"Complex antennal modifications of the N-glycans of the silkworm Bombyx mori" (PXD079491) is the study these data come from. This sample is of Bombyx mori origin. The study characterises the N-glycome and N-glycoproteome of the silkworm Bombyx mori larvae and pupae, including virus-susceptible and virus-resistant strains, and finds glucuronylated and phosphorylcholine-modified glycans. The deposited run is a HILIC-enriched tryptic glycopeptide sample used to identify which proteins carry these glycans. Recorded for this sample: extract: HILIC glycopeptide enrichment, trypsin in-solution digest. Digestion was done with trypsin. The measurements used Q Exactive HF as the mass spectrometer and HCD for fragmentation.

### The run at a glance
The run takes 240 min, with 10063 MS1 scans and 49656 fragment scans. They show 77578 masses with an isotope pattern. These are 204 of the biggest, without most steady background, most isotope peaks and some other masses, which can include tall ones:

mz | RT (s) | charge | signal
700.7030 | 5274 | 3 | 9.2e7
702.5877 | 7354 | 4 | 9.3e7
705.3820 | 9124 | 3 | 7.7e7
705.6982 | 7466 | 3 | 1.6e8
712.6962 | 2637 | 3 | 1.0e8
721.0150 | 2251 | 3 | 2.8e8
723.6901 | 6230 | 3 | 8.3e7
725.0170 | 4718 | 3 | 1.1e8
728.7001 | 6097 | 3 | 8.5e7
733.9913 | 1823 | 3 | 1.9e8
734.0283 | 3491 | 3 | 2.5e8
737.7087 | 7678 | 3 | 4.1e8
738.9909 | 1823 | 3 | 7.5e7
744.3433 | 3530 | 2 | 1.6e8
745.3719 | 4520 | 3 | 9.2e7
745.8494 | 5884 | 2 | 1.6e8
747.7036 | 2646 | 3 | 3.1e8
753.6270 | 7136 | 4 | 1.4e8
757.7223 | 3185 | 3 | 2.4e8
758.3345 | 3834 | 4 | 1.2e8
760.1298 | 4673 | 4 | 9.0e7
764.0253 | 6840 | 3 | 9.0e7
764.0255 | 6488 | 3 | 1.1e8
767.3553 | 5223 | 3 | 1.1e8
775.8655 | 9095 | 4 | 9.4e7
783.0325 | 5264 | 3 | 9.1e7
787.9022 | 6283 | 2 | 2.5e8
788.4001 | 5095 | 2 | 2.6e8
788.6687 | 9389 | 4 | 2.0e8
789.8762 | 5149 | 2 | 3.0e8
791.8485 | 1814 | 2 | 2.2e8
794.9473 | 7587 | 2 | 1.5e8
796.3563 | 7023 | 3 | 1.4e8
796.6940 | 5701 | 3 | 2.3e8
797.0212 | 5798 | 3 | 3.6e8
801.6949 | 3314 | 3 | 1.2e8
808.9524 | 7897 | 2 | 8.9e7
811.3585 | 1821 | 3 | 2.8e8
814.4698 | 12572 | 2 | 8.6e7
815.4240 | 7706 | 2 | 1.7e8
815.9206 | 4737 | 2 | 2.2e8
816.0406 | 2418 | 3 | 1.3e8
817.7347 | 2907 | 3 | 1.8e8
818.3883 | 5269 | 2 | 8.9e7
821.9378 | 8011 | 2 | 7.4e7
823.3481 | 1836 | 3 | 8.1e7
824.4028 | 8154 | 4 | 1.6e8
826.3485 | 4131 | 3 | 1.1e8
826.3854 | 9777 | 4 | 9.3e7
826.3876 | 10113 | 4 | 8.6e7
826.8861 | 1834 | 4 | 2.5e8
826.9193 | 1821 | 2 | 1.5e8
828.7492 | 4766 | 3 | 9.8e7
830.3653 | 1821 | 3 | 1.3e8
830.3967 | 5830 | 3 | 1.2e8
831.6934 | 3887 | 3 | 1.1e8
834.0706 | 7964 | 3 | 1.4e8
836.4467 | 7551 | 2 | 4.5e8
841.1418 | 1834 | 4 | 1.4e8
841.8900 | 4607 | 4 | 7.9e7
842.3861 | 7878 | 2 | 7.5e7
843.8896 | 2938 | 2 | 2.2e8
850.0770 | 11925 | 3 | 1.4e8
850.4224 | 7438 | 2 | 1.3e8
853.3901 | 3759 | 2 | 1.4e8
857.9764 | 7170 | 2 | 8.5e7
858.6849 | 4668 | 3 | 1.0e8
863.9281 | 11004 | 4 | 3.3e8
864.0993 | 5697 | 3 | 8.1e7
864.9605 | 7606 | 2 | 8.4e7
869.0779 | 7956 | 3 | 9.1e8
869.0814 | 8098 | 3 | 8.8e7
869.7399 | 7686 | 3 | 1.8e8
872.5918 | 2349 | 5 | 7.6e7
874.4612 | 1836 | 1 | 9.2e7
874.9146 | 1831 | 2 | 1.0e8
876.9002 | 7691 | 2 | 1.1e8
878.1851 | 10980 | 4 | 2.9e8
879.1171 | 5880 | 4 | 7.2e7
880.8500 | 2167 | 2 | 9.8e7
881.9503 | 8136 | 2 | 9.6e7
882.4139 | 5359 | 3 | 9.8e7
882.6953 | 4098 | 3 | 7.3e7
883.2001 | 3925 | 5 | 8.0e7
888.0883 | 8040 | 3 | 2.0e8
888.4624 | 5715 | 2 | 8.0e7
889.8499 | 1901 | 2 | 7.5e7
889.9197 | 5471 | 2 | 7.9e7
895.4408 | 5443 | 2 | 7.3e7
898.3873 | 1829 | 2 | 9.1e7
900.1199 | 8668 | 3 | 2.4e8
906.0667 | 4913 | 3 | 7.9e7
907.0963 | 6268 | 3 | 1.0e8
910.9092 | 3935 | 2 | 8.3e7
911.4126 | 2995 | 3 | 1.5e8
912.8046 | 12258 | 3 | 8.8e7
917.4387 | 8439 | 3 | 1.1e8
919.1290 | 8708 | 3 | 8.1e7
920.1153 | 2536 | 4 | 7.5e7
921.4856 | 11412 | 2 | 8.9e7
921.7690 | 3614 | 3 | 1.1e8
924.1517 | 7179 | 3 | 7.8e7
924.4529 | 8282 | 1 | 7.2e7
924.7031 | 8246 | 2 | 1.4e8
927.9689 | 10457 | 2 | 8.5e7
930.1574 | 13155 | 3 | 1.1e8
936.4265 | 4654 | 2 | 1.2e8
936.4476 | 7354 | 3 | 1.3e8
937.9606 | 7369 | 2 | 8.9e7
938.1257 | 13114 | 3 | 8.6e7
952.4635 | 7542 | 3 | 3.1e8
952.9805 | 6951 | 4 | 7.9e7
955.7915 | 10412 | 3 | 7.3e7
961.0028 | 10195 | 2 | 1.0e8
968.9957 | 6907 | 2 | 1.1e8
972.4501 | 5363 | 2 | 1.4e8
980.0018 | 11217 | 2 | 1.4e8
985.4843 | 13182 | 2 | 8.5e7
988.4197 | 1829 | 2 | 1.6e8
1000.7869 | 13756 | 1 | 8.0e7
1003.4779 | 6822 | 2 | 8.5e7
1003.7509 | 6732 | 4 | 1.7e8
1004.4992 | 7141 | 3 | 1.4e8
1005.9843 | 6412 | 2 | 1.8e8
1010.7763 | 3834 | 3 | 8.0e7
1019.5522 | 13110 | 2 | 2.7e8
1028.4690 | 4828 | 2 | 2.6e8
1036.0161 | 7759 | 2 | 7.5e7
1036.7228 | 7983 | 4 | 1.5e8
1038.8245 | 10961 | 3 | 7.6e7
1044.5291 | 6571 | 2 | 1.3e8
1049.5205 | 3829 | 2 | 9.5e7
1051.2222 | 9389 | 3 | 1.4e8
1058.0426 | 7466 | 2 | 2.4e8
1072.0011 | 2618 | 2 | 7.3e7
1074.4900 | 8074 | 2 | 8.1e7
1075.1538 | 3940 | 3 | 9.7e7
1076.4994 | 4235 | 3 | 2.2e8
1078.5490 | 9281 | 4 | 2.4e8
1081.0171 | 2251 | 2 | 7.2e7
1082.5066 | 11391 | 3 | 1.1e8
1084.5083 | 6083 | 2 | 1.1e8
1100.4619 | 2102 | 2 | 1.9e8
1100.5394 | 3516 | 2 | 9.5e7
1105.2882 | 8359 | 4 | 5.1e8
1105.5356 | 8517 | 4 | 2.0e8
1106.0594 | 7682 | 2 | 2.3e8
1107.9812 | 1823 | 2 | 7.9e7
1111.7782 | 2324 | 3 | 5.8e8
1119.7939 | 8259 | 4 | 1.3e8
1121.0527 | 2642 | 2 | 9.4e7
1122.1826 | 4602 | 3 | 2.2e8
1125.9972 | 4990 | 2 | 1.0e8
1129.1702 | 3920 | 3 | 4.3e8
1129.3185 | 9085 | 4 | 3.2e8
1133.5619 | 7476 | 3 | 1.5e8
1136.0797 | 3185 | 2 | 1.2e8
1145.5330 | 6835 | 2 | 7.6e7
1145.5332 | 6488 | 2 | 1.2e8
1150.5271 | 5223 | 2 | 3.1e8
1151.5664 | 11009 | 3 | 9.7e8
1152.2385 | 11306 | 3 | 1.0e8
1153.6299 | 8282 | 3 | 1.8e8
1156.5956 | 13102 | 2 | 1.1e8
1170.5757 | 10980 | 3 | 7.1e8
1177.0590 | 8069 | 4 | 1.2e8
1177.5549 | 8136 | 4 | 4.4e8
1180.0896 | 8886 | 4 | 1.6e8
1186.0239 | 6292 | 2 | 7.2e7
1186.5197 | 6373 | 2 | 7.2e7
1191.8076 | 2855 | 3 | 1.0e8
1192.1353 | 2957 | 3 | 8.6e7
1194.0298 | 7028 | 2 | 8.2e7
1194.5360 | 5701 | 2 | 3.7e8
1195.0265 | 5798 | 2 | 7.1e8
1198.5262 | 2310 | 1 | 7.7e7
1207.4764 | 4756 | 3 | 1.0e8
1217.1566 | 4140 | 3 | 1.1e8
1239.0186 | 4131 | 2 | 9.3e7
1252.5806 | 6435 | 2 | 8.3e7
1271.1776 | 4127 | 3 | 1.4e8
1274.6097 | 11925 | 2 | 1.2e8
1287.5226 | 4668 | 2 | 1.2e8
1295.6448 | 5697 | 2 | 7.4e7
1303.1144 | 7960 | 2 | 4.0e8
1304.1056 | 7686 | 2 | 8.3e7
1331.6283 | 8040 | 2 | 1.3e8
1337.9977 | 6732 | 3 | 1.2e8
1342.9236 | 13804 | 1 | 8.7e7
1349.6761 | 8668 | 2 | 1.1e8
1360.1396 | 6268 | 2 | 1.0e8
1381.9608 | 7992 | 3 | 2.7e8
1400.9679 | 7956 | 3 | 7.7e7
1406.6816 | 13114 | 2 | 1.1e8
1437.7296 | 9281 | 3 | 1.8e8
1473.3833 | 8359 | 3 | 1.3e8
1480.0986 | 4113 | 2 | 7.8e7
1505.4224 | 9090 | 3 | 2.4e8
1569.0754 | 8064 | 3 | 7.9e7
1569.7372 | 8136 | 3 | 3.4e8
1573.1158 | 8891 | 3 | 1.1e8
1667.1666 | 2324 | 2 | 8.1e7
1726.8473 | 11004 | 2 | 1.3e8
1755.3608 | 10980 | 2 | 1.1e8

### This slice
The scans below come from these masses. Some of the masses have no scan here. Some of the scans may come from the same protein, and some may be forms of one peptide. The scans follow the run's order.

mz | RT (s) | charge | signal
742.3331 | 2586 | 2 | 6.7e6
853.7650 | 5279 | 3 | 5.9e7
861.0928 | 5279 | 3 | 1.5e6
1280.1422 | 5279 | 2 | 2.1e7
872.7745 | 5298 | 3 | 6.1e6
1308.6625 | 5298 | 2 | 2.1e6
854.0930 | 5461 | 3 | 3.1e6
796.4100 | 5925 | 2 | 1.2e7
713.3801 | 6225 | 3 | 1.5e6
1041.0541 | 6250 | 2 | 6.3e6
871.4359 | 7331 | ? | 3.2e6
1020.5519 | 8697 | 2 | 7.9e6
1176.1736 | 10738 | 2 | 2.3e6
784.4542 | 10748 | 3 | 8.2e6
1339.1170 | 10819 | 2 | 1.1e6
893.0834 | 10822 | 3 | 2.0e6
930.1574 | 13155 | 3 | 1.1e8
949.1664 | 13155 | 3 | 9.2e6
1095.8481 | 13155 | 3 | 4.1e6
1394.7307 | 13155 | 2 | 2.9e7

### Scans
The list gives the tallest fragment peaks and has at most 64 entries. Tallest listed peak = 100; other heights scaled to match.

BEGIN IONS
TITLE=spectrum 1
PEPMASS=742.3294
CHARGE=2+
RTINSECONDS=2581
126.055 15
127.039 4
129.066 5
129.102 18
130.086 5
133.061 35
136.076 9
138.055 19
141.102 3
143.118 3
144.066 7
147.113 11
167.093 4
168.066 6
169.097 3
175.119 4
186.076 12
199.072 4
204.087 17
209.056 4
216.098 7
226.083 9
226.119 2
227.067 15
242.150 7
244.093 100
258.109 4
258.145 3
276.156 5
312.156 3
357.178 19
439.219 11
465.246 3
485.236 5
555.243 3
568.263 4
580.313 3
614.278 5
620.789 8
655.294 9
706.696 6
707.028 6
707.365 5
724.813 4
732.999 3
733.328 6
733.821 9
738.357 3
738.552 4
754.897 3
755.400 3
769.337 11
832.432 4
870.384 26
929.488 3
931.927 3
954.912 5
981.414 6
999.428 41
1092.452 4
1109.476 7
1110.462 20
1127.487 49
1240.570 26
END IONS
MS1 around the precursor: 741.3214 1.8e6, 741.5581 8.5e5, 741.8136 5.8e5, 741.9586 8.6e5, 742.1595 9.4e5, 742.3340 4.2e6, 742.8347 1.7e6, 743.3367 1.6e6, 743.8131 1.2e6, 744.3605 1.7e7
Peak labels:
* 147.113 = y1
* 276.156 = y2
* 439.219 = y3
* 568.263 = y4
* 655.294 = y5
* 769.337 = y6
* 870.384 = y7
* 999.428 = y8
* 1127.487 = y9
* 1240.570 = y10
* 620.789 = y10++
* 244.093 = b2
* 357.178 = b3
* 485.236 = b4
* 614.278 = b5
* 129.102 = y1-H2O
* 130.086 = y1-NH3
* 258.145 = y2-H2O
* 981.414 = y8-H2O
* 1109.476 = y9-H2O
* 1110.462 = y9-NH3
* 555.243 = y9-H2O++
* 226.083 = b2-H2O
* 227.067 = b2-NH3
* 216.098 = a2
* 733.328 = parent-H2O++
* 733.821 = parent-NH3++
* 242.150 = internal-QI
* 258.109 = internal-QE
* 136.076 = immonium Y
Candidates: {"DQIQETNSEYEK": "99%"}
Protein: Heat shock protein 60 (101741707, A0A8R2AFV9)

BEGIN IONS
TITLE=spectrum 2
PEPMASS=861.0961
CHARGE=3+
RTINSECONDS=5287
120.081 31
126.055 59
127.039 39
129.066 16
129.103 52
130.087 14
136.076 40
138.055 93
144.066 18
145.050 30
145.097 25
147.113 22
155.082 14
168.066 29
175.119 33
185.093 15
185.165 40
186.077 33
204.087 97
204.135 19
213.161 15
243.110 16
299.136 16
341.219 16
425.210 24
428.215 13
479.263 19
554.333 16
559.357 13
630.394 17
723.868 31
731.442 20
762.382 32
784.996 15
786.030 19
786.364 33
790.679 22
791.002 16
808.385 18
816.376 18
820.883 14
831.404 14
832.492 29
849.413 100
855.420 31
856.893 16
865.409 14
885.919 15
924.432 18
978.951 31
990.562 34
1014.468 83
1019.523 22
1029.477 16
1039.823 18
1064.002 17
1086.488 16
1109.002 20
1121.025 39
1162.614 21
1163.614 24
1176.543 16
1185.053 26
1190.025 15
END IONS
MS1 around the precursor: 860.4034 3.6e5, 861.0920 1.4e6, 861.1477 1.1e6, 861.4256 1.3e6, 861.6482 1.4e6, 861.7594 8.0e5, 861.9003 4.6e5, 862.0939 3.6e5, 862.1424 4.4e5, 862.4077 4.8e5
Peak labels:
* 175.119 = y1
* 559.357 = y5
* 630.394 = y6
* 731.442 = y7
* 832.492 = y8
* 990.562 = y10
* 1162.614 = y12
* 978.951 = y19++
* 1014.468 = y20++
* 1064.002 = y21++
* 1121.025 = y22++
* 1185.053 = y23++
* 213.161 = b2
* 341.219 = b3
* 554.333 = b5
* 1176.543 = y23-NH3++
* 185.165 = a2
* 855.420 = parent-NH3+++
* 1163.614 = y12 isotope
Candidates: {"LVQNVANNTNEEAGDGTTTATVLAR with a sodium ion in place of a proton (+21.982 Da); the site is not settled": "90%"}
Protein: Heat shock protein 60 (101741707, A0A8R2AFV9)

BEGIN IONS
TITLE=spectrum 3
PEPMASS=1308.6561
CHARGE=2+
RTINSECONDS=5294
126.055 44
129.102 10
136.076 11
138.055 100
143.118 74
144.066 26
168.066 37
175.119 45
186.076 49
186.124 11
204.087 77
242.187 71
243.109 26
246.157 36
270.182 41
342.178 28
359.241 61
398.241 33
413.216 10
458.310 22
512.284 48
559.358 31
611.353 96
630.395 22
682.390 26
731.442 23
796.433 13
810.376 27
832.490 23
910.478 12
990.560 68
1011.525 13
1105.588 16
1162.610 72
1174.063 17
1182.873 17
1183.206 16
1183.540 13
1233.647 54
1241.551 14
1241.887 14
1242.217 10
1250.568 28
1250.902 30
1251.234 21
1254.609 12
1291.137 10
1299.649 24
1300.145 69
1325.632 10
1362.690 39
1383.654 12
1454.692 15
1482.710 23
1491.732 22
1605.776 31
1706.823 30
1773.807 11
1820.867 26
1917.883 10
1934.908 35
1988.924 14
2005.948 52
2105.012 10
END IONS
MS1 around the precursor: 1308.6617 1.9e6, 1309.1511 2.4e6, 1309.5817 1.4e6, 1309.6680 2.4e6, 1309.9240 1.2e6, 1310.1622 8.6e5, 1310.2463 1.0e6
Against scan 2, the neutral mass is about 35.03 Da heavier. Shared peaks include that scan's y1, y5, y6, y7, y8, y10 and y12.
Peak labels:
* 175.119 = y1
* 246.157 = y2
* 359.241 = y3
* 458.310 = y4
* 559.358 = y5
* 630.395 = y6
* 731.442 = y7
* 832.490 = y8
* 990.560 = y10
* 1105.588 = y11
* 1162.610 = y12
* 1233.647 = y13
* 1362.690 = y14
* 1491.732 = y15
* 1605.776 = y16
* 1706.823 = y17
* 1820.867 = y18
* 1934.908 = y19
* 2005.948 = y20
* 2105.012 = y21
* 1174.063 = y23++
* 270.182 = b2
* 398.241 = b3
* 512.284 = b4
* 611.353 = b5
* 682.390 = b6
* 796.433 = b7
* 910.478 = b8
* 1011.525 = b9
* 1254.609 = b11
* 1383.654 = b12
* 1454.692 = b13
* 1917.883 = y19-NH3
* 1988.924 = y20-NH3
* 143.118 = a1
* 242.187 = a2
* 1299.649 = parent-H2O++
* 1300.145 = parent-NH3++
* 243.109 = internal-QN
* 342.178 = internal-VQN
* 413.216 = internal-QNVA
Candidates: {"[+57.0215]-LVQNVANNTNEEAGDGTTTATVLAR": "70%", "something else": "30%"}
Protein: Heat shock protein 60 (101741707, A0A8R2AFV9), if the peptide is right

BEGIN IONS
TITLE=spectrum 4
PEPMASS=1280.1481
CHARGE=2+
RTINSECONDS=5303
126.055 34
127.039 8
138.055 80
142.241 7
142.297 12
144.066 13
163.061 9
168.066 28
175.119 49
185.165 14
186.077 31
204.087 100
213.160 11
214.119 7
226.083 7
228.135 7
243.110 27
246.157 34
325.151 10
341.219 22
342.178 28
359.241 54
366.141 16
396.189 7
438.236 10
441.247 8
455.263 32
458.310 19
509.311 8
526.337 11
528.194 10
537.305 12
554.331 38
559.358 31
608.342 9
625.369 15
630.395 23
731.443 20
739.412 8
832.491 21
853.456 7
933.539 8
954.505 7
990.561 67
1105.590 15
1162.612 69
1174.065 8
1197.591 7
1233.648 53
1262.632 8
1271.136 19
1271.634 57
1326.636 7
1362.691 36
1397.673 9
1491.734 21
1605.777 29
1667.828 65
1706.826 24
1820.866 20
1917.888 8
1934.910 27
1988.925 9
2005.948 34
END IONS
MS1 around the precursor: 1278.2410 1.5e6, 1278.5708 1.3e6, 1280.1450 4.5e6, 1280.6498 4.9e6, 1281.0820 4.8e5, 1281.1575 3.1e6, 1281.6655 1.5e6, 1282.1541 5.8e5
Compared with scan 2, this peptide measures about 21.98 Da lighter. The peaks in common include scan 2's b5, y1, y5, y6, y7, y8, y10 and y12. Shifted by that mass, divided by the ion's charge: that scan's y23++ to 1174.065.
Peak labels:
* 175.119 = y1
* 246.157 = y2
* 359.241 = y3
* 458.310 = y4
* 559.358 = y5
* 630.395 = y6
* 731.443 = y7
* 832.491 = y8
* 933.539 = y9
* 990.561 = y10
* 1105.590 = y11
* 1162.612 = y12
* 1233.648 = y13
* 1362.691 = y14
* 1491.734 = y15
* 1605.777 = y16
* 1706.826 = y17
* 1820.866 = y18
* 1934.910 = y19
* 2005.948 = y20
* 1174.065 = y23++
* 213.160 = b2
* 341.219 = b3
* 455.263 = b4
* 554.331 = b5
* 625.369 = b6
* 739.412 = b7
* 853.456 = b8
* 954.505 = b9
* 1197.591 = b11
* 1326.636 = b12
* 1397.673 = b13
* 1917.888 = y19-NH3
* 1988.925 = y20-NH3
* 438.236 = b4-NH3
* 537.305 = b5-NH3
* 608.342 = b6-NH3
* 185.165 = a2
* 526.337 = a5
* 1271.136 = parent-H2O++
* 1271.634 = parent-NH3++
* 214.119 = internal-NV
* 228.135 = internal-VQ
* 243.110 = internal-QN
* 342.178 = internal-VQN
* 441.247 = internal-VQNV
Candidates: {"LVQNVANNTNEEAGDGTTTATVLAR": "99%"}
Protein: Heat shock protein 60 (101741707, A0A8R2AFV9)

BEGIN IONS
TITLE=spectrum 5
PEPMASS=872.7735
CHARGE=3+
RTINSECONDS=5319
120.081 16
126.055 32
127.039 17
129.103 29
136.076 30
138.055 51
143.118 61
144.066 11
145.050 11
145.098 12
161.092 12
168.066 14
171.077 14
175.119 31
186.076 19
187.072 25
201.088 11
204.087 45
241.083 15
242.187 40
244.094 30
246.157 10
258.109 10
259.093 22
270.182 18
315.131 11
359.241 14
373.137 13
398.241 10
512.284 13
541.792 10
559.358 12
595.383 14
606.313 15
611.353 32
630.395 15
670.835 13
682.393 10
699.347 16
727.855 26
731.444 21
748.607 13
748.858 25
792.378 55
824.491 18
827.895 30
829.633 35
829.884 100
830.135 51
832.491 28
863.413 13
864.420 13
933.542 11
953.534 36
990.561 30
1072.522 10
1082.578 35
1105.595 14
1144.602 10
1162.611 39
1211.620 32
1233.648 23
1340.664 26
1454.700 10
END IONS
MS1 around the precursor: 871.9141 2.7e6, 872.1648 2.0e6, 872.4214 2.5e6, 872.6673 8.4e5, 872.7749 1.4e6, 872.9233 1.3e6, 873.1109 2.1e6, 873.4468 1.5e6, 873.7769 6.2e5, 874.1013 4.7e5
Against scan 4, this peptide measures about 57.02 Da heavier. Recurring here: scan 4's y6, y7, y8, y9, y10, y11, y12 and y13. Shifted by that mass: that scan's b2 to 270.182, b3 to 398.241, b4 to 512.284, b5 to 611.353, b6 to 682.393.
Peak labels:
* 175.119 = y1
* 246.157 = y2
* 359.241 = y3
* 559.358 = y5
* 630.395 = y6
* 731.444 = y7
* 832.491 = y8
* 933.542 = y9
* 990.561 = y10
* 1105.595 = y11
* 1162.611 = y12
* 1233.648 = y13
* 270.182 = b2
* 398.241 = b3
* 512.284 = b4
* 611.353 = b5
* 682.393 = b6
* 1454.700 = b13
* 1144.602 = y12-H2O
* 143.118 = a1
* 242.187 = a2
* 244.094 = internal-AGD
* 258.109 = internal-EAG
* 373.137 = internal-NEE
Candidates: {"[+57.0215]-LVQNVANNTNEEAGDGTTTATVLAR": "65%", "something else": "35%"}
Protein: Heat shock protein 60 (101741707, A0A8R2AFV9), if the peptide is right

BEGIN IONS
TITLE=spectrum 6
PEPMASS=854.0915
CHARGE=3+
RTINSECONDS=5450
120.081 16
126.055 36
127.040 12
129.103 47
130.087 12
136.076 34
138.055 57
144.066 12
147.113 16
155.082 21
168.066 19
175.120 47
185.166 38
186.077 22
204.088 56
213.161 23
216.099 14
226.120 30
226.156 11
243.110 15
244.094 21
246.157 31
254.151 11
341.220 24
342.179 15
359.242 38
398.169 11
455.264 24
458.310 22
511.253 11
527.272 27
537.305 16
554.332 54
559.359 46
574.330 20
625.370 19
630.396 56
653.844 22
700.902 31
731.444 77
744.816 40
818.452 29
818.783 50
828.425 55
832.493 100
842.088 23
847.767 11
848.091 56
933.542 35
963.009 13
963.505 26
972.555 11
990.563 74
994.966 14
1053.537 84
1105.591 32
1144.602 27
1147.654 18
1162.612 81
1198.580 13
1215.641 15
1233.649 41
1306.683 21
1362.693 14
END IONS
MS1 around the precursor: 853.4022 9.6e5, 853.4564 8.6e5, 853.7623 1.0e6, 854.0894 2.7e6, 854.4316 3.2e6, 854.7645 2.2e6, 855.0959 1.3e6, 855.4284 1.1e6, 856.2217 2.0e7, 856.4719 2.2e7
Peak labels:
* 175.120 = y1
* 246.157 = y2
* 359.242 = y3
* 458.310 = y4
* 559.359 = y5
* 630.396 = y6
* 731.444 = y7
* 832.493 = y8
* 933.542 = y9
* 990.563 = y10
* 1105.591 = y11
* 1162.612 = y12
* 1233.649 = y13
* 1362.693 = y14
* 213.161 = b2
* 341.220 = b3
* 455.264 = b4
* 554.332 = b5
* 625.370 = b6
* 1198.580 = b11
* 972.555 = y10-H2O
* 1144.602 = y12-H2O
* 1215.641 = y13-H2O
* 994.966 = y20-H2O++
* 537.305 = b5-NH3
* 185.166 = a2
* 848.091 = parent-H2O+++
* 216.099 = internal-TN
* 243.110 = internal-QN
* 244.094 = internal-NE
* 342.179 = internal-VQN
Candidates: {"LVQNVANN[+0.9840]TNEEAGDGTTTATVLAR": "40%", "LVQNVANNTN[+0.9840]EEAGDGTTTATVLAR": "30%", "LVQNVAN[+0.9840]NTNEEAGDGTTTATVLAR": "25%"}
Localization is not certain.
Protein: Heat shock protein 60 (101741707, A0A8R2AFV9)

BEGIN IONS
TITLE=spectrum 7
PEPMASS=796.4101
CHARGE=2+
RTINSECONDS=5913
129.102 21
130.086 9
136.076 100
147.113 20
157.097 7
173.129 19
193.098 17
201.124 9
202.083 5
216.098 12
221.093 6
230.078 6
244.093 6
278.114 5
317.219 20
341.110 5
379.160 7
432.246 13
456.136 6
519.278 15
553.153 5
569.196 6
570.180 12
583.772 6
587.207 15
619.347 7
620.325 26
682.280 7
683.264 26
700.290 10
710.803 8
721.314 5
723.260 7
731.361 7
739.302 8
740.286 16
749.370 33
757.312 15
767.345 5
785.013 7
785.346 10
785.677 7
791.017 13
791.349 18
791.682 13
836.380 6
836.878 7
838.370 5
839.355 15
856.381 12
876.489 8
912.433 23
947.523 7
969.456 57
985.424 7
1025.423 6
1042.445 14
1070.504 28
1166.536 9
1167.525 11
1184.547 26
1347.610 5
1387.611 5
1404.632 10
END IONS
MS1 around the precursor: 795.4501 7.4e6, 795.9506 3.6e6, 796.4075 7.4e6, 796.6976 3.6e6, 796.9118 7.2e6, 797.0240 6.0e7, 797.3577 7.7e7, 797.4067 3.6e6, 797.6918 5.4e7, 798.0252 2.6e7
Peak labels:
* 147.113 = y1
* 619.347 = y5
* 876.489 = y8
* 947.523 = y9
* 201.124 = b2
* 129.102 = y1-H2O
* 130.086 = y1-NH3
* 856.381 = b9-H2O
* 173.129 = a2
Candidates: {"TVNSDQATGVEIVMK": "90%"}
Protein: Heat shock protein 60 (101741707, A0A8R2AFV9)

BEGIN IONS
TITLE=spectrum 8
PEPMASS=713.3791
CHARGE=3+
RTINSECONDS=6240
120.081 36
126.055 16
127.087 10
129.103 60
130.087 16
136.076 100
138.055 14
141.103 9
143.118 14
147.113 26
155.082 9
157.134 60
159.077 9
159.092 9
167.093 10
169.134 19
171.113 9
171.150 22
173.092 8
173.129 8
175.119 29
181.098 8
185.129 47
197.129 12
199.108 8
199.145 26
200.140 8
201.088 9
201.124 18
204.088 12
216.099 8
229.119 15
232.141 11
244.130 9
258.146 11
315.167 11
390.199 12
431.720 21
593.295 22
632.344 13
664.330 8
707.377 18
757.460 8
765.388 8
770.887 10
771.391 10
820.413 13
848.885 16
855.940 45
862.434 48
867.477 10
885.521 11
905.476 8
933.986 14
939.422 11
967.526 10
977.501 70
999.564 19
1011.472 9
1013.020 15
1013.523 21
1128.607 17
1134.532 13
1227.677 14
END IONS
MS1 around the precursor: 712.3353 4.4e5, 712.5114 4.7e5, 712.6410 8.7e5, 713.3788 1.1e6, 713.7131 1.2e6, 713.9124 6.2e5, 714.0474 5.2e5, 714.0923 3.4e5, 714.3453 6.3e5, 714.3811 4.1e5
Peak labels:
* 147.113 = y1
* 390.199 = y3
* 1134.532 = y11
* 770.887 = y14++
* 820.413 = y15++
* 855.940 = y16++
* 905.476 = y17++
* 933.986 = y18++
* 977.501 = y19++
* 1013.020 = y20++
* 185.129 = b2
* 129.103 = y1-H2O
* 130.087 = y1-NH3
* 258.146 = y2-H2O
* 157.134 = a2
* 707.377 = parent-H2O+++
* 216.099 = internal-ASG
* 244.130 = internal-SGV
* 315.167 = internal-ASGV
* 771.391 = y14++ isotope
* 1013.523 = y20++ isotope
Candidates: {"LASGVAVLH[+57.0215]VGGSSEVEVNEK": "65%", "something else": "35%"}
Protein: Heat shock protein 60 (101741707, A0A8R2AFV9), if the peptide is right

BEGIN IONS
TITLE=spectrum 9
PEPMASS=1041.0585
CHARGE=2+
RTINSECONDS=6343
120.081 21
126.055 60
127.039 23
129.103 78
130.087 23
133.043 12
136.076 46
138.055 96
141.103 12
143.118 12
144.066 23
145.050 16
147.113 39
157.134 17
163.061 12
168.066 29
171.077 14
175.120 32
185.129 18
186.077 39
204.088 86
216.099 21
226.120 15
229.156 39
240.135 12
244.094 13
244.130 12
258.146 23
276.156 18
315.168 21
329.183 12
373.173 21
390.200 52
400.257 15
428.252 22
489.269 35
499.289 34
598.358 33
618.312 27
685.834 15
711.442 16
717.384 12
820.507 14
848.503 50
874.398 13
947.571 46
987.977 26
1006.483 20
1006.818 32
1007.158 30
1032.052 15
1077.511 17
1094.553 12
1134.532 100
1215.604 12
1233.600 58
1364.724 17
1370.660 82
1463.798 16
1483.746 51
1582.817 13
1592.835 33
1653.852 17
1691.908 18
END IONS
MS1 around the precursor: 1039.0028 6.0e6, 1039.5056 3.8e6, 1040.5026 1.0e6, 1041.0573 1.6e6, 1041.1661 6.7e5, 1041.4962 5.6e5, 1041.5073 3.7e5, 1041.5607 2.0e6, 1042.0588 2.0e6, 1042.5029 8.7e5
Peak labels:
* 147.113 = y1
* 276.156 = y2
* 390.200 = y3
* 489.269 = y4
* 618.312 = y5
* 717.384 = y6
* 1077.511 = y10
* 1134.532 = y11
* 1233.600 = y12
* 1370.660 = y13
* 685.834 = y13++
* 1483.746 = y14
* 1582.817 = y15
* 1653.852 = y16
* 185.129 = b2
* 329.183 = b4
* 428.252 = b5
* 499.289 = b6
* 598.358 = b7
* 711.442 = b8
* 848.503 = b9
* 947.571 = b10
* 1364.724 = b15
* 1463.798 = b16
* 1592.835 = b17
* 1691.908 = b18
* 129.103 = y1-H2O
* 130.087 = y1-NH3
* 258.146 = y2-H2O
* 373.173 = y3-NH3
* 157.134 = a2
* 400.257 = a5
* 820.507 = a9
* 1032.052 = parent-H2O++
* 216.099 = internal-ASG
* 226.120 = internal-SGV-H2O
* 244.094 = internal-NE
* 244.130 = internal-SGV
* 315.168 = internal-ASGV
Candidates: {"LASGVAVLHVGGSSEVEVNEK": "99%"}
Protein: Heat shock protein 60 (101741707, A0A8R2AFV9)

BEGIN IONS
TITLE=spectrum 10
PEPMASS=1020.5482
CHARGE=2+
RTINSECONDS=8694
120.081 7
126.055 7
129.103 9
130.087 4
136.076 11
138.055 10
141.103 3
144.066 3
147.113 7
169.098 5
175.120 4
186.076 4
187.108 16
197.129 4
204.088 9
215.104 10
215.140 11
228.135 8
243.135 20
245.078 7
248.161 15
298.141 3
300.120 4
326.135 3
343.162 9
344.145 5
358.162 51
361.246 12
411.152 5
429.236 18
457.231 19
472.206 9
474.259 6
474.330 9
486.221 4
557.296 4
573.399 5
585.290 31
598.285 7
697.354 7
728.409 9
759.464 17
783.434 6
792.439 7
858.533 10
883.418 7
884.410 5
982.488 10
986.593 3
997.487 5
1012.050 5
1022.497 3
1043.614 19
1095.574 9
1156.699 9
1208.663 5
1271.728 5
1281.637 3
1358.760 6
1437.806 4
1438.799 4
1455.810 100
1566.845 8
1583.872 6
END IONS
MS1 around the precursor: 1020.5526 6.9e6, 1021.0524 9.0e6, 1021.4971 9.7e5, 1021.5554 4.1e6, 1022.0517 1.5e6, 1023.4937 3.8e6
Peak labels:
* 147.113 = y1
* 248.161 = y2
* 361.246 = y3
* 474.330 = y4
* 573.399 = y5
* 759.464 = y7
* 858.533 = y8
* 986.593 = y9
* 1043.614 = y10
* 1156.699 = y11
* 1271.728 = y12
* 1358.760 = y13
* 1455.810 = y14
* 728.409 = y14++
* 1583.872 = y15
* 792.439 = y15++
* 243.135 = b2
* 358.162 = b3
* 457.231 = b4
* 585.290 = b5
* 884.410 = b8
* 997.487 = b9
* 1281.637 = b12
* 129.103 = y1-H2O
* 130.087 = y1-NH3
* 1437.806 = y14-H2O
* 1566.845 = y15-NH3
* 783.434 = y15-H2O++
* 215.140 = a2
* 429.236 = a4
* 557.296 = a5
* 187.108 = internal-DV-CO
* 215.104 = internal-DV
* 228.135 = internal-VQ
* 245.078 = internal-ED
* 300.120 = internal-PSD
* 326.135 = internal-EDV-H2O
* 343.162 = internal-DVQ
* 344.145 = internal-EDV
* 472.206 = internal-EDVQ
* 598.285 = internal-PSDLGQ
* 1438.799 = y14-H2O isotope
Candidates: {"IEDVQPSDLGQVGEVIITK": "99%"}
Protein: Heat shock protein 60 (101741707, A0A8R2AFV9)

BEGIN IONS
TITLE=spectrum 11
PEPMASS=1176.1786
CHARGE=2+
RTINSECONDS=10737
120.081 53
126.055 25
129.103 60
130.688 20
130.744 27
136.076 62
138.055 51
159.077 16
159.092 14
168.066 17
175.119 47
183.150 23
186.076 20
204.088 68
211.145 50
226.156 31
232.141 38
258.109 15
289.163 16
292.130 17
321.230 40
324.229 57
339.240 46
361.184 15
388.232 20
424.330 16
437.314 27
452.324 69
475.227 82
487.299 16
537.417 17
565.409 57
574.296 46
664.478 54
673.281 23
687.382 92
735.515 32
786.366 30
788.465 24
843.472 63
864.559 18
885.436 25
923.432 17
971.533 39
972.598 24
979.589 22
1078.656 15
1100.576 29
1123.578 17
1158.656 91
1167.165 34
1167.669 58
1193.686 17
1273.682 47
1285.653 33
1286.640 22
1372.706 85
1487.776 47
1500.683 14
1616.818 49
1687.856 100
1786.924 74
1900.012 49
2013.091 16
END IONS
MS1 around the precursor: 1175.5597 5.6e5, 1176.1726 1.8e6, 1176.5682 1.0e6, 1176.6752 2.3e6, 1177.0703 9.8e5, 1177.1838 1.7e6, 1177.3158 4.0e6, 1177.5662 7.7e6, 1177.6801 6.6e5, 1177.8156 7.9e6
Peak labels:
* 175.119 = y1
* 289.163 = y2
* 388.232 = y3
* 487.299 = y4
* 788.465 = y7
* 1158.656 = y11
* 1273.682 = y12
* 1487.776 = y14
* 1616.818 = y15
* 1687.856 = y16
* 1786.924 = y17
* 1900.012 = y18
* 2013.091 = y19
* 226.156 = b2
* 339.240 = b3
* 452.324 = b4
* 565.409 = b5
* 664.478 = b6
* 735.515 = b7
* 864.559 = b8
* 979.589 = b9
* 1078.656 = b10
* 1193.686 = b11
* 321.230 = b3-H2O
* 424.330 = a4
* 537.417 = a5
* 1167.165 = parent-H2O++
* 183.150 = internal-PL-CO
* 211.145 = internal-PL
* 258.109 = internal-GEA
* 324.229 = internal-PLI
* 437.314 = internal-PLII
* 1167.669 = parent-H2O++ isotope
Candidates: {"KPLIIVAEDVDGEALSTLVVNR": "99%"}
Protein: Heat shock protein 60 (101741707, A0A8R2AFV9)

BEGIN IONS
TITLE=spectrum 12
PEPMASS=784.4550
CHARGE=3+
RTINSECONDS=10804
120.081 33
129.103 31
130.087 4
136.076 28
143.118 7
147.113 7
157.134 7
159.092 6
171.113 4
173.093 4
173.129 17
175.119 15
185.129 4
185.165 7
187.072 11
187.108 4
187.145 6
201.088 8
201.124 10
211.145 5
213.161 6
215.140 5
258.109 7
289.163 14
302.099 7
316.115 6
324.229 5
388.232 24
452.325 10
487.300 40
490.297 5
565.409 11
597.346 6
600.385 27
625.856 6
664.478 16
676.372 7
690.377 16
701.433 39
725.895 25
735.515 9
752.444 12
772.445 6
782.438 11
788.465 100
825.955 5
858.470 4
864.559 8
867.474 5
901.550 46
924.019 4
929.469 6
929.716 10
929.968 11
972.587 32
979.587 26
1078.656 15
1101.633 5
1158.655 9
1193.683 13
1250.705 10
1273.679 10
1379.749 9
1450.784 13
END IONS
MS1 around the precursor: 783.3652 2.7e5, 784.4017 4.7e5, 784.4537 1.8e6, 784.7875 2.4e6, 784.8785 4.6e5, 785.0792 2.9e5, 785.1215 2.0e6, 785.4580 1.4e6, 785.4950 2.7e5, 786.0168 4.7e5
Same neutral mass as scan 11, in a different charge state. Shared peaks include that scan's b11, y1, y2, y3, y4, y7, y11 and y12.
Peak labels:
* 175.119 = y1
* 289.163 = y2
* 388.232 = y3
* 487.300 = y4
* 600.385 = y5
* 701.433 = y6
* 788.465 = y7
* 901.550 = y8
* 972.587 = y9
* 1101.633 = y10
* 1158.655 = y11
* 1273.679 = y12
* 452.325 = b4
* 565.409 = b5
* 664.478 = b6
* 735.515 = b7
* 864.559 = b8
* 979.587 = b9
* 490.297 = b9++
* 1078.656 = b10
* 1193.683 = b11
* 597.346 = b11++
* 1250.705 = b12
* 625.856 = b12++
* 1379.749 = b13
* 690.377 = b13++
* 1450.784 = b14
* 725.895 = b14++
* 782.438 = b15++
* 825.955 = b16++
* 324.229 = b6-NH3++
* 867.474 = b17-H2O++
* 924.019 = b18-H2O++
* 143.118 = internal-VA-CO
* 157.134 = internal-AL-CO
* 171.113 = internal-VA
* 173.093 = internal-AE-CO
* 173.129 = internal-LS-CO
* 185.129 = internal-AL
* 185.165 = internal-IV-CO
* 187.072 = internal-GE
* 187.145 = internal-TL-CO
* 201.088 = internal-AE
* 201.124 = internal-LS
* 211.145 = internal-PL
* 213.161 = internal-IV
* 215.140 = internal-TL
* 258.109 = internal-GEA
* 302.099 = internal-DGE
* 316.115 = internal-AED
Candidates: {"KPLIIVAEDVDGEALSTLVVNR": "99%"}
Protein: Heat shock protein 60 (101741707, A0A8R2AFV9)

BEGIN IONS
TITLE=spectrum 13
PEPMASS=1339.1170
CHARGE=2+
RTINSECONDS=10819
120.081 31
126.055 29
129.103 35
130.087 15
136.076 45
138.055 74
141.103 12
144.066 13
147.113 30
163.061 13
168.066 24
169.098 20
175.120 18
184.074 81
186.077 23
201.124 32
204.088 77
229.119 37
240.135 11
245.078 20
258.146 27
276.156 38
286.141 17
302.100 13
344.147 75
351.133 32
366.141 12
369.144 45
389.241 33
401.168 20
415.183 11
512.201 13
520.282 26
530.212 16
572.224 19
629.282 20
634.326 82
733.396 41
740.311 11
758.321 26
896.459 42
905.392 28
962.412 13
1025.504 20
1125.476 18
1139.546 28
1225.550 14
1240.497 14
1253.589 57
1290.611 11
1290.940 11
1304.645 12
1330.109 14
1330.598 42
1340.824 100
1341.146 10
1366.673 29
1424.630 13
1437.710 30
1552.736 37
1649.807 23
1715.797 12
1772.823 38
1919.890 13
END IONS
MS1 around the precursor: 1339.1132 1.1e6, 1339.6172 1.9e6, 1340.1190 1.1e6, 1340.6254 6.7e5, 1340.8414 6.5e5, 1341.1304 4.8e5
Peak labels:
* 147.113 = y1
* 276.156 = y2
* 389.241 = y3
* 520.282 = y4
* 634.326 = y5
* 733.396 = y6
* 896.459 = y7
* 1025.504 = y8
* 1139.546 = y9
* 1253.589 = y10
* 1366.673 = y11
* 1437.710 = y12
* 1552.736 = y13
* 1715.797 = y14
* 1772.823 = y15
* 1919.890 = y16
* 229.119 = b2
* 344.147 = b3
* 629.282 = b6
* 758.321 = b7
* 905.392 = b8
* 962.412 = b9
* 1125.476 = b10
* 1240.497 = b11
* 1424.630 = b13
* 129.103 = y1-H2O
* 130.087 = y1-NH3
* 258.146 = y2-H2O
* 740.311 = b7-H2O
* 201.124 = a2
* 1330.109 = parent-H2O++
* 1330.598 = parent-NH3++
* 245.078 = internal-ED
* 286.141 = internal-DLG
* 302.100 = internal-GDE
* 401.168 = internal-DLGD
* 415.183 = internal-EDLG
* 120.081 = immonium F
* 136.076 = immonium Y
Candidates: {"VEDLGDEFGYDALNNEYVNMIEK": "99%"}
Protein: Heat shock protein 60 (101741707, A0A8R2AFV9)

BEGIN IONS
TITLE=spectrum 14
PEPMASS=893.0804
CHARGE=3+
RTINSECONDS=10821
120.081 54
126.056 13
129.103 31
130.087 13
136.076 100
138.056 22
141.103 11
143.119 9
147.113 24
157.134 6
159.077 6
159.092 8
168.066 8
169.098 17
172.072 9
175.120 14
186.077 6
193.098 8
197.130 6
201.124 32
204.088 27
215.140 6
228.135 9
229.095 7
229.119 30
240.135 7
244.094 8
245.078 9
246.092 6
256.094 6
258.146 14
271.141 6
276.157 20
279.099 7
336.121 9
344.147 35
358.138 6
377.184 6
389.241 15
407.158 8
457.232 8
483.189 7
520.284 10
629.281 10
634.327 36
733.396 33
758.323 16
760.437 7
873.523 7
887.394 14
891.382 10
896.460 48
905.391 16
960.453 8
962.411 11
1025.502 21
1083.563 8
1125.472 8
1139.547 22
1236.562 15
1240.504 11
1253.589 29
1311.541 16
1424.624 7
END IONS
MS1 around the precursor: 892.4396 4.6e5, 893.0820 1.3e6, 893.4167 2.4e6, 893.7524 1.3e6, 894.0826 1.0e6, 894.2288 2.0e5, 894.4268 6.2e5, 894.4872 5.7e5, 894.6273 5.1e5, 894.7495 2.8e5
Same neutral mass as scan 13, in a different charge state and at about the same time. Recurring here: that scan's y3, y4, y5, y6, y7, y8, y9 and y10.
Peak labels:
* 147.113 = y1
* 276.157 = y2
* 389.241 = y3
* 520.284 = y4
* 634.327 = y5
* 733.396 = y6
* 896.460 = y7
* 1025.502 = y8
* 1139.547 = y9
* 1253.589 = y10
* 960.453 = y16++
* 229.119 = b2
* 344.147 = b3
* 457.232 = b4
* 629.281 = b6
* 758.323 = b7
* 905.391 = b8
* 962.411 = b9
* 1125.472 = b10
* 1240.504 = b11
* 1311.541 = b12
* 1424.624 = b13
* 129.103 = y1-H2O
* 130.087 = y1-NH3
* 258.146 = y2-H2O
* 1236.562 = y10-NH3
* 201.124 = a2
* 887.394 = parent-NH3+++
* 228.135 = internal-LN
* 229.095 = internal-NN
* 244.094 = internal-NE
* 245.078 = internal-ED
* 246.092 = internal-NM
* 279.099 = internal-YD
* 336.121 = internal-GYD
* 358.138 = internal-NNE
* 377.184 = internal-YVN
* 407.158 = internal-NEY
* 483.189 = internal-FGYD
* 120.081 = immonium F
* 136.076 = immonium Y
Candidates: {"VEDLGDEFGYDALNNEYVNMIEK": "99%"}
Protein: Heat shock protein 60 (101741707, A0A8R2AFV9)

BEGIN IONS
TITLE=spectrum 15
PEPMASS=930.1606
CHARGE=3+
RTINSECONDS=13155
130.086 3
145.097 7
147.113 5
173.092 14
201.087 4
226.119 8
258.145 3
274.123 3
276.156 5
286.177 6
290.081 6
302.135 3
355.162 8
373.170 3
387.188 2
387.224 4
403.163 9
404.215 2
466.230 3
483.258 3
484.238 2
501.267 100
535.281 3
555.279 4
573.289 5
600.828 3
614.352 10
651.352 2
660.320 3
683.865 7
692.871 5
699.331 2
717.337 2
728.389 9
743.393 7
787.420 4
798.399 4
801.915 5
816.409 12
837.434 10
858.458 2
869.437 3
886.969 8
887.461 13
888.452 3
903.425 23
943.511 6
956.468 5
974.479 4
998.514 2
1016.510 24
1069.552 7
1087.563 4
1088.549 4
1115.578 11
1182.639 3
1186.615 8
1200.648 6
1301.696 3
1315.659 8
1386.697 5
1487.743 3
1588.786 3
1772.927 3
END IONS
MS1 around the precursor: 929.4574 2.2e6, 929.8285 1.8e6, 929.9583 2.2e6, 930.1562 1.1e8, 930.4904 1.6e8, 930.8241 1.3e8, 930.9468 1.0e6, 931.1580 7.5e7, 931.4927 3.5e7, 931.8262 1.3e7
Peak labels:
* 147.113 = y1
* 276.156 = y2
* 404.215 = y3
* 501.267 = y4
* 614.352 = y5
* 743.393 = y6
* 903.425 = y7
* 1016.510 = y8
* 1115.578 = y9
* 1186.615 = y10
* 1315.659 = y11
* 1386.697 = y12
* 1487.743 = y13
* 1588.786 = y14
* 173.092 = b2
* 286.177 = b3
* 387.224 = b4
* 573.289 = b6
* 660.320 = b7
* 717.337 = b8
* 816.409 = b9
* 974.479 = b11
* 1087.563 = b12
* 1200.648 = b13
* 1301.696 = b14
* 1772.927 = b19
* 130.086 = y1-NH3
* 258.145 = y2-H2O
* 387.188 = y3-NH3
* 483.258 = y4-H2O
* 484.238 = b5-H2O
* 555.279 = b6-H2O
* 699.331 = b8-H2O
* 798.399 = b9-H2O
* 869.437 = b10-H2O
* 956.468 = b11-H2O
* 1069.552 = b12-H2O
* 1182.639 = b13-H2O
* 145.097 = a2
* 201.087 = internal-AE
* 226.119 = internal-PQ
* 274.123 = internal-IC[+57.0215]
* 290.081 = internal-C[+57.0215]E
* 302.135 = internal-TAE
* 355.162 = internal-PQE
* 373.170 = internal-TAEA
* 403.163 = internal-IC[+57.0215]E
Candidates: {"TALTDASGVASLLTTAEAVIC[+57.0215]EIPQEK": "99%"}
Protein: Heat shock protein 60 (101741707, A0A8R2AFV9)

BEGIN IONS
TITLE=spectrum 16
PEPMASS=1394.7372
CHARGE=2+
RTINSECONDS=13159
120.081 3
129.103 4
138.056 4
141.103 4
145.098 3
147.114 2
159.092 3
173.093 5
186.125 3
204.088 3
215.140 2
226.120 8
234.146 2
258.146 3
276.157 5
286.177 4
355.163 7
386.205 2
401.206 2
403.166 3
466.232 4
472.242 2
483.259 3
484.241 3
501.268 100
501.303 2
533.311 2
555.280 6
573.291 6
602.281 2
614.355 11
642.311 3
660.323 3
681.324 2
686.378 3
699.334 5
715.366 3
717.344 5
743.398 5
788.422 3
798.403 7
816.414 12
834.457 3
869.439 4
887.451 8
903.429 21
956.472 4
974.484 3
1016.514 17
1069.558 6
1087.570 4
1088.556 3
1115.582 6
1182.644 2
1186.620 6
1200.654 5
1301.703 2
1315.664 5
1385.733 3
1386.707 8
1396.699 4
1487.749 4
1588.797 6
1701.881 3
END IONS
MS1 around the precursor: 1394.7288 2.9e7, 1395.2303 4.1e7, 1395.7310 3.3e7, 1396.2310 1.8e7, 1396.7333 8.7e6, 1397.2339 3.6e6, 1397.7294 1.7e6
The same neutral mass as scan 15, in a different charge state and at about the same time. Shared peaks include that scan's y7, y8, y9, y10, y11, y12, y13 and y14.
Peak labels:
* 147.114 = y1
* 276.157 = y2
* 501.268 = y4
* 614.355 = y5
* 743.398 = y6
* 903.429 = y7
* 1016.514 = y8
* 1115.582 = y9
* 1186.620 = y10
* 1315.664 = y11
* 1386.707 = y12
* 1487.749 = y13
* 1588.797 = y14
* 1701.881 = y15
* 173.093 = b2
* 286.177 = b3
* 573.291 = b6
* 660.323 = b7
* 717.344 = b8
* 816.414 = b9
* 887.451 = b10
* 974.484 = b11
* 1087.570 = b12
* 1200.654 = b13
* 1301.703 = b14
* 129.103 = y1-H2O
* 258.146 = y2-H2O
* 386.205 = y3-H2O
* 483.259 = y4-H2O
* 484.241 = b5-H2O
* 555.280 = b6-H2O
* 642.311 = b7-H2O
* 699.334 = b8-H2O
* 798.403 = b9-H2O
* 869.439 = b10-H2O
* 956.472 = b11-H2O
* 1069.558 = b12-H2O
* 1182.644 = b13-H2O
* 145.098 = a2
* 788.422 = a9
* 215.140 = internal-LT
* 226.120 = internal-PQ
* 355.163 = internal-PQE
* 401.206 = internal-ALTD
* 403.166 = internal-IC[+57.0215]E
Candidates: {"TALTDASGVASLLTTAEAVIC[+57.0215]EIPQEK": "98%"}
Protein: Heat shock protein 60 (101741707, A0A8R2AFV9)

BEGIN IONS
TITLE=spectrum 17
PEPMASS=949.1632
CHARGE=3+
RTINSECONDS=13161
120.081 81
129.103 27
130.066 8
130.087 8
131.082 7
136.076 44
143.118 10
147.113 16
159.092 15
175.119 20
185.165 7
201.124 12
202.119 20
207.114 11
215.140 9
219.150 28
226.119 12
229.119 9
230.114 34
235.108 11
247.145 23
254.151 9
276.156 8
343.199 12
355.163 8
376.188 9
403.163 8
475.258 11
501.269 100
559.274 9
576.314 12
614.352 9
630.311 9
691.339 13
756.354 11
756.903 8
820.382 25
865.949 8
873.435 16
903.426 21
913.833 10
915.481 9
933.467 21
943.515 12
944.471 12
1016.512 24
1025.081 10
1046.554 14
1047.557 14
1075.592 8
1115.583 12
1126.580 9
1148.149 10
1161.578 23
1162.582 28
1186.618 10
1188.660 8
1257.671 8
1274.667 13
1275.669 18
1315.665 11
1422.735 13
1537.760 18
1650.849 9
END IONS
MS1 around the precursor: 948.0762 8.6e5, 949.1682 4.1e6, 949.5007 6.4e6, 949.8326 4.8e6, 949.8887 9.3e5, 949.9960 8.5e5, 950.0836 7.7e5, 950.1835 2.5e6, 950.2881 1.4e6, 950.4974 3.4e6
Compared with scan 15, the neutral mass is about 57.01 Da heavier. Recurring here: that scan's y2, y4, y5, y7, y8, y9, y10 and y11. Moved by the same mass: scan 15's b6 to 630.311, b9 to 873.435, b13 to 1257.671.
Peak labels:
* 147.113 = y1
* 276.156 = y2
* 501.269 = y4
* 614.352 = y5
* 903.426 = y7
* 1016.512 = y8
* 1115.583 = y9
* 1186.618 = y10
* 1315.665 = y11
* 230.114 = b2
* 343.199 = b3
* 559.274 = b5
* 630.311 = b6
* 873.435 = b9
* 944.471 = b10
* 1257.671 = b13
* 129.103 = y1-H2O
* 130.087 = y1-NH3
* 756.354 = b8-H2O
* 1126.580 = b12-H2O
* 131.082 = a1
* 202.119 = a2
* 355.163 = internal-PQE
* 403.163 = internal-IC[+57.0215]E
Candidates: {"[+57.0215]-TALTDASGVASLLTTAEAVIC[+57.0215]EIPQEK": "50%", "something else": "50%"}
Protein: Heat shock protein 60 (101741707, A0A8R2AFV9), if the peptide is right

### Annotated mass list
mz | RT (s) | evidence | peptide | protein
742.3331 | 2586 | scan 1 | DQIQETNSEYEK | Heat shock protein 60 (A0A8R2AFV9)
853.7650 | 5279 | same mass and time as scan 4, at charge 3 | LVQNVANNTNEEAGDGTTTATVLAR | Heat shock protein 60 (A0A8R2AFV9)
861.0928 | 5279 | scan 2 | LVQNVANNTNEEAGDGTTTATVLAR with a sodium ion in place of a proton (+21.982 Da); the site is not settled | Heat shock protein 60 (A0A8R2AFV9)
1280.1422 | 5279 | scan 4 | LVQNVANNTNEEAGDGTTTATVLAR | Heat shock protein 60 (A0A8R2AFV9)
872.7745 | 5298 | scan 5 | [+57.0215]-LVQNVANNTNEEAGDGTTTATVLAR (uncertain) | Heat shock protein 60 (A0A8R2AFV9), if the peptide is right
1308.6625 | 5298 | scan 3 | [+57.0215]-LVQNVANNTNEEAGDGTTTATVLAR (uncertain) | Heat shock protein 60 (A0A8R2AFV9), if the peptide is right
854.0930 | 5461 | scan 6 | LVQNVANN[+0.9840]TNEEAGDGTTTATVLAR (site uncertain) | Heat shock protein 60 (A0A8R2AFV9)
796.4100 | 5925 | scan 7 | TVNSDQATGVEIVMK | Heat shock protein 60 (A0A8R2AFV9)
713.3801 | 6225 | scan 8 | LASGVAVLH[+57.0215]VGGSSEVEVNEK (uncertain) | Heat shock protein 60 (A0A8R2AFV9), if the peptide is right
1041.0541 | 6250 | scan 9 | LASGVAVLHVGGSSEVEVNEK | Heat shock protein 60 (A0A8R2AFV9)
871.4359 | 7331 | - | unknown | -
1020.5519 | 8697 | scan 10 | IEDVQPSDLGQVGEVIITK | Heat shock protein 60 (A0A8R2AFV9)
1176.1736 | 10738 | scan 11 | KPLIIVAEDVDGEALSTLVVNR | Heat shock protein 60 (A0A8R2AFV9)
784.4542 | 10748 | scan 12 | KPLIIVAEDVDGEALSTLVVNR | Heat shock protein 60 (A0A8R2AFV9)
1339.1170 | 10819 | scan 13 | VEDLGDEFGYDALNNEYVNMIEK | Heat shock protein 60 (A0A8R2AFV9)
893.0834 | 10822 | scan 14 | VEDLGDEFGYDALNNEYVNMIEK | Heat shock protein 60 (A0A8R2AFV9)
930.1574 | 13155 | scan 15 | TALTDASGVASLLTTAEAVIC[+57.0215]EIPQEK | Heat shock protein 60 (A0A8R2AFV9)
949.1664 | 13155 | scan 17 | [+57.0215]-TALTDASGVASLLTTAEAVIC[+57.0215]EIPQEK (uncertain) | Heat shock protein 60 (A0A8R2AFV9), if the peptide is right
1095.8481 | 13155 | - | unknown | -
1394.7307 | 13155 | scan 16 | TALTDASGVASLLTTAEAVIC[+57.0215]EIPQEK | Heat shock protein 60 (A0A8R2AFV9)

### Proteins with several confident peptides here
- Scans 1, 2, 4, 6, 7, 9, 10, 11, 12, 13, 14, 15 and 16: 8 peptides of Heat shock protein 60 (101741707, A0A8R2AFV9). These scans cover residues 95-119, 267-288, 332-350, 374-385, 395-415, 454-468, 492-514 and 525-551 of its 572 residues. Scans 3, 5, 8 and 17 may belong here too.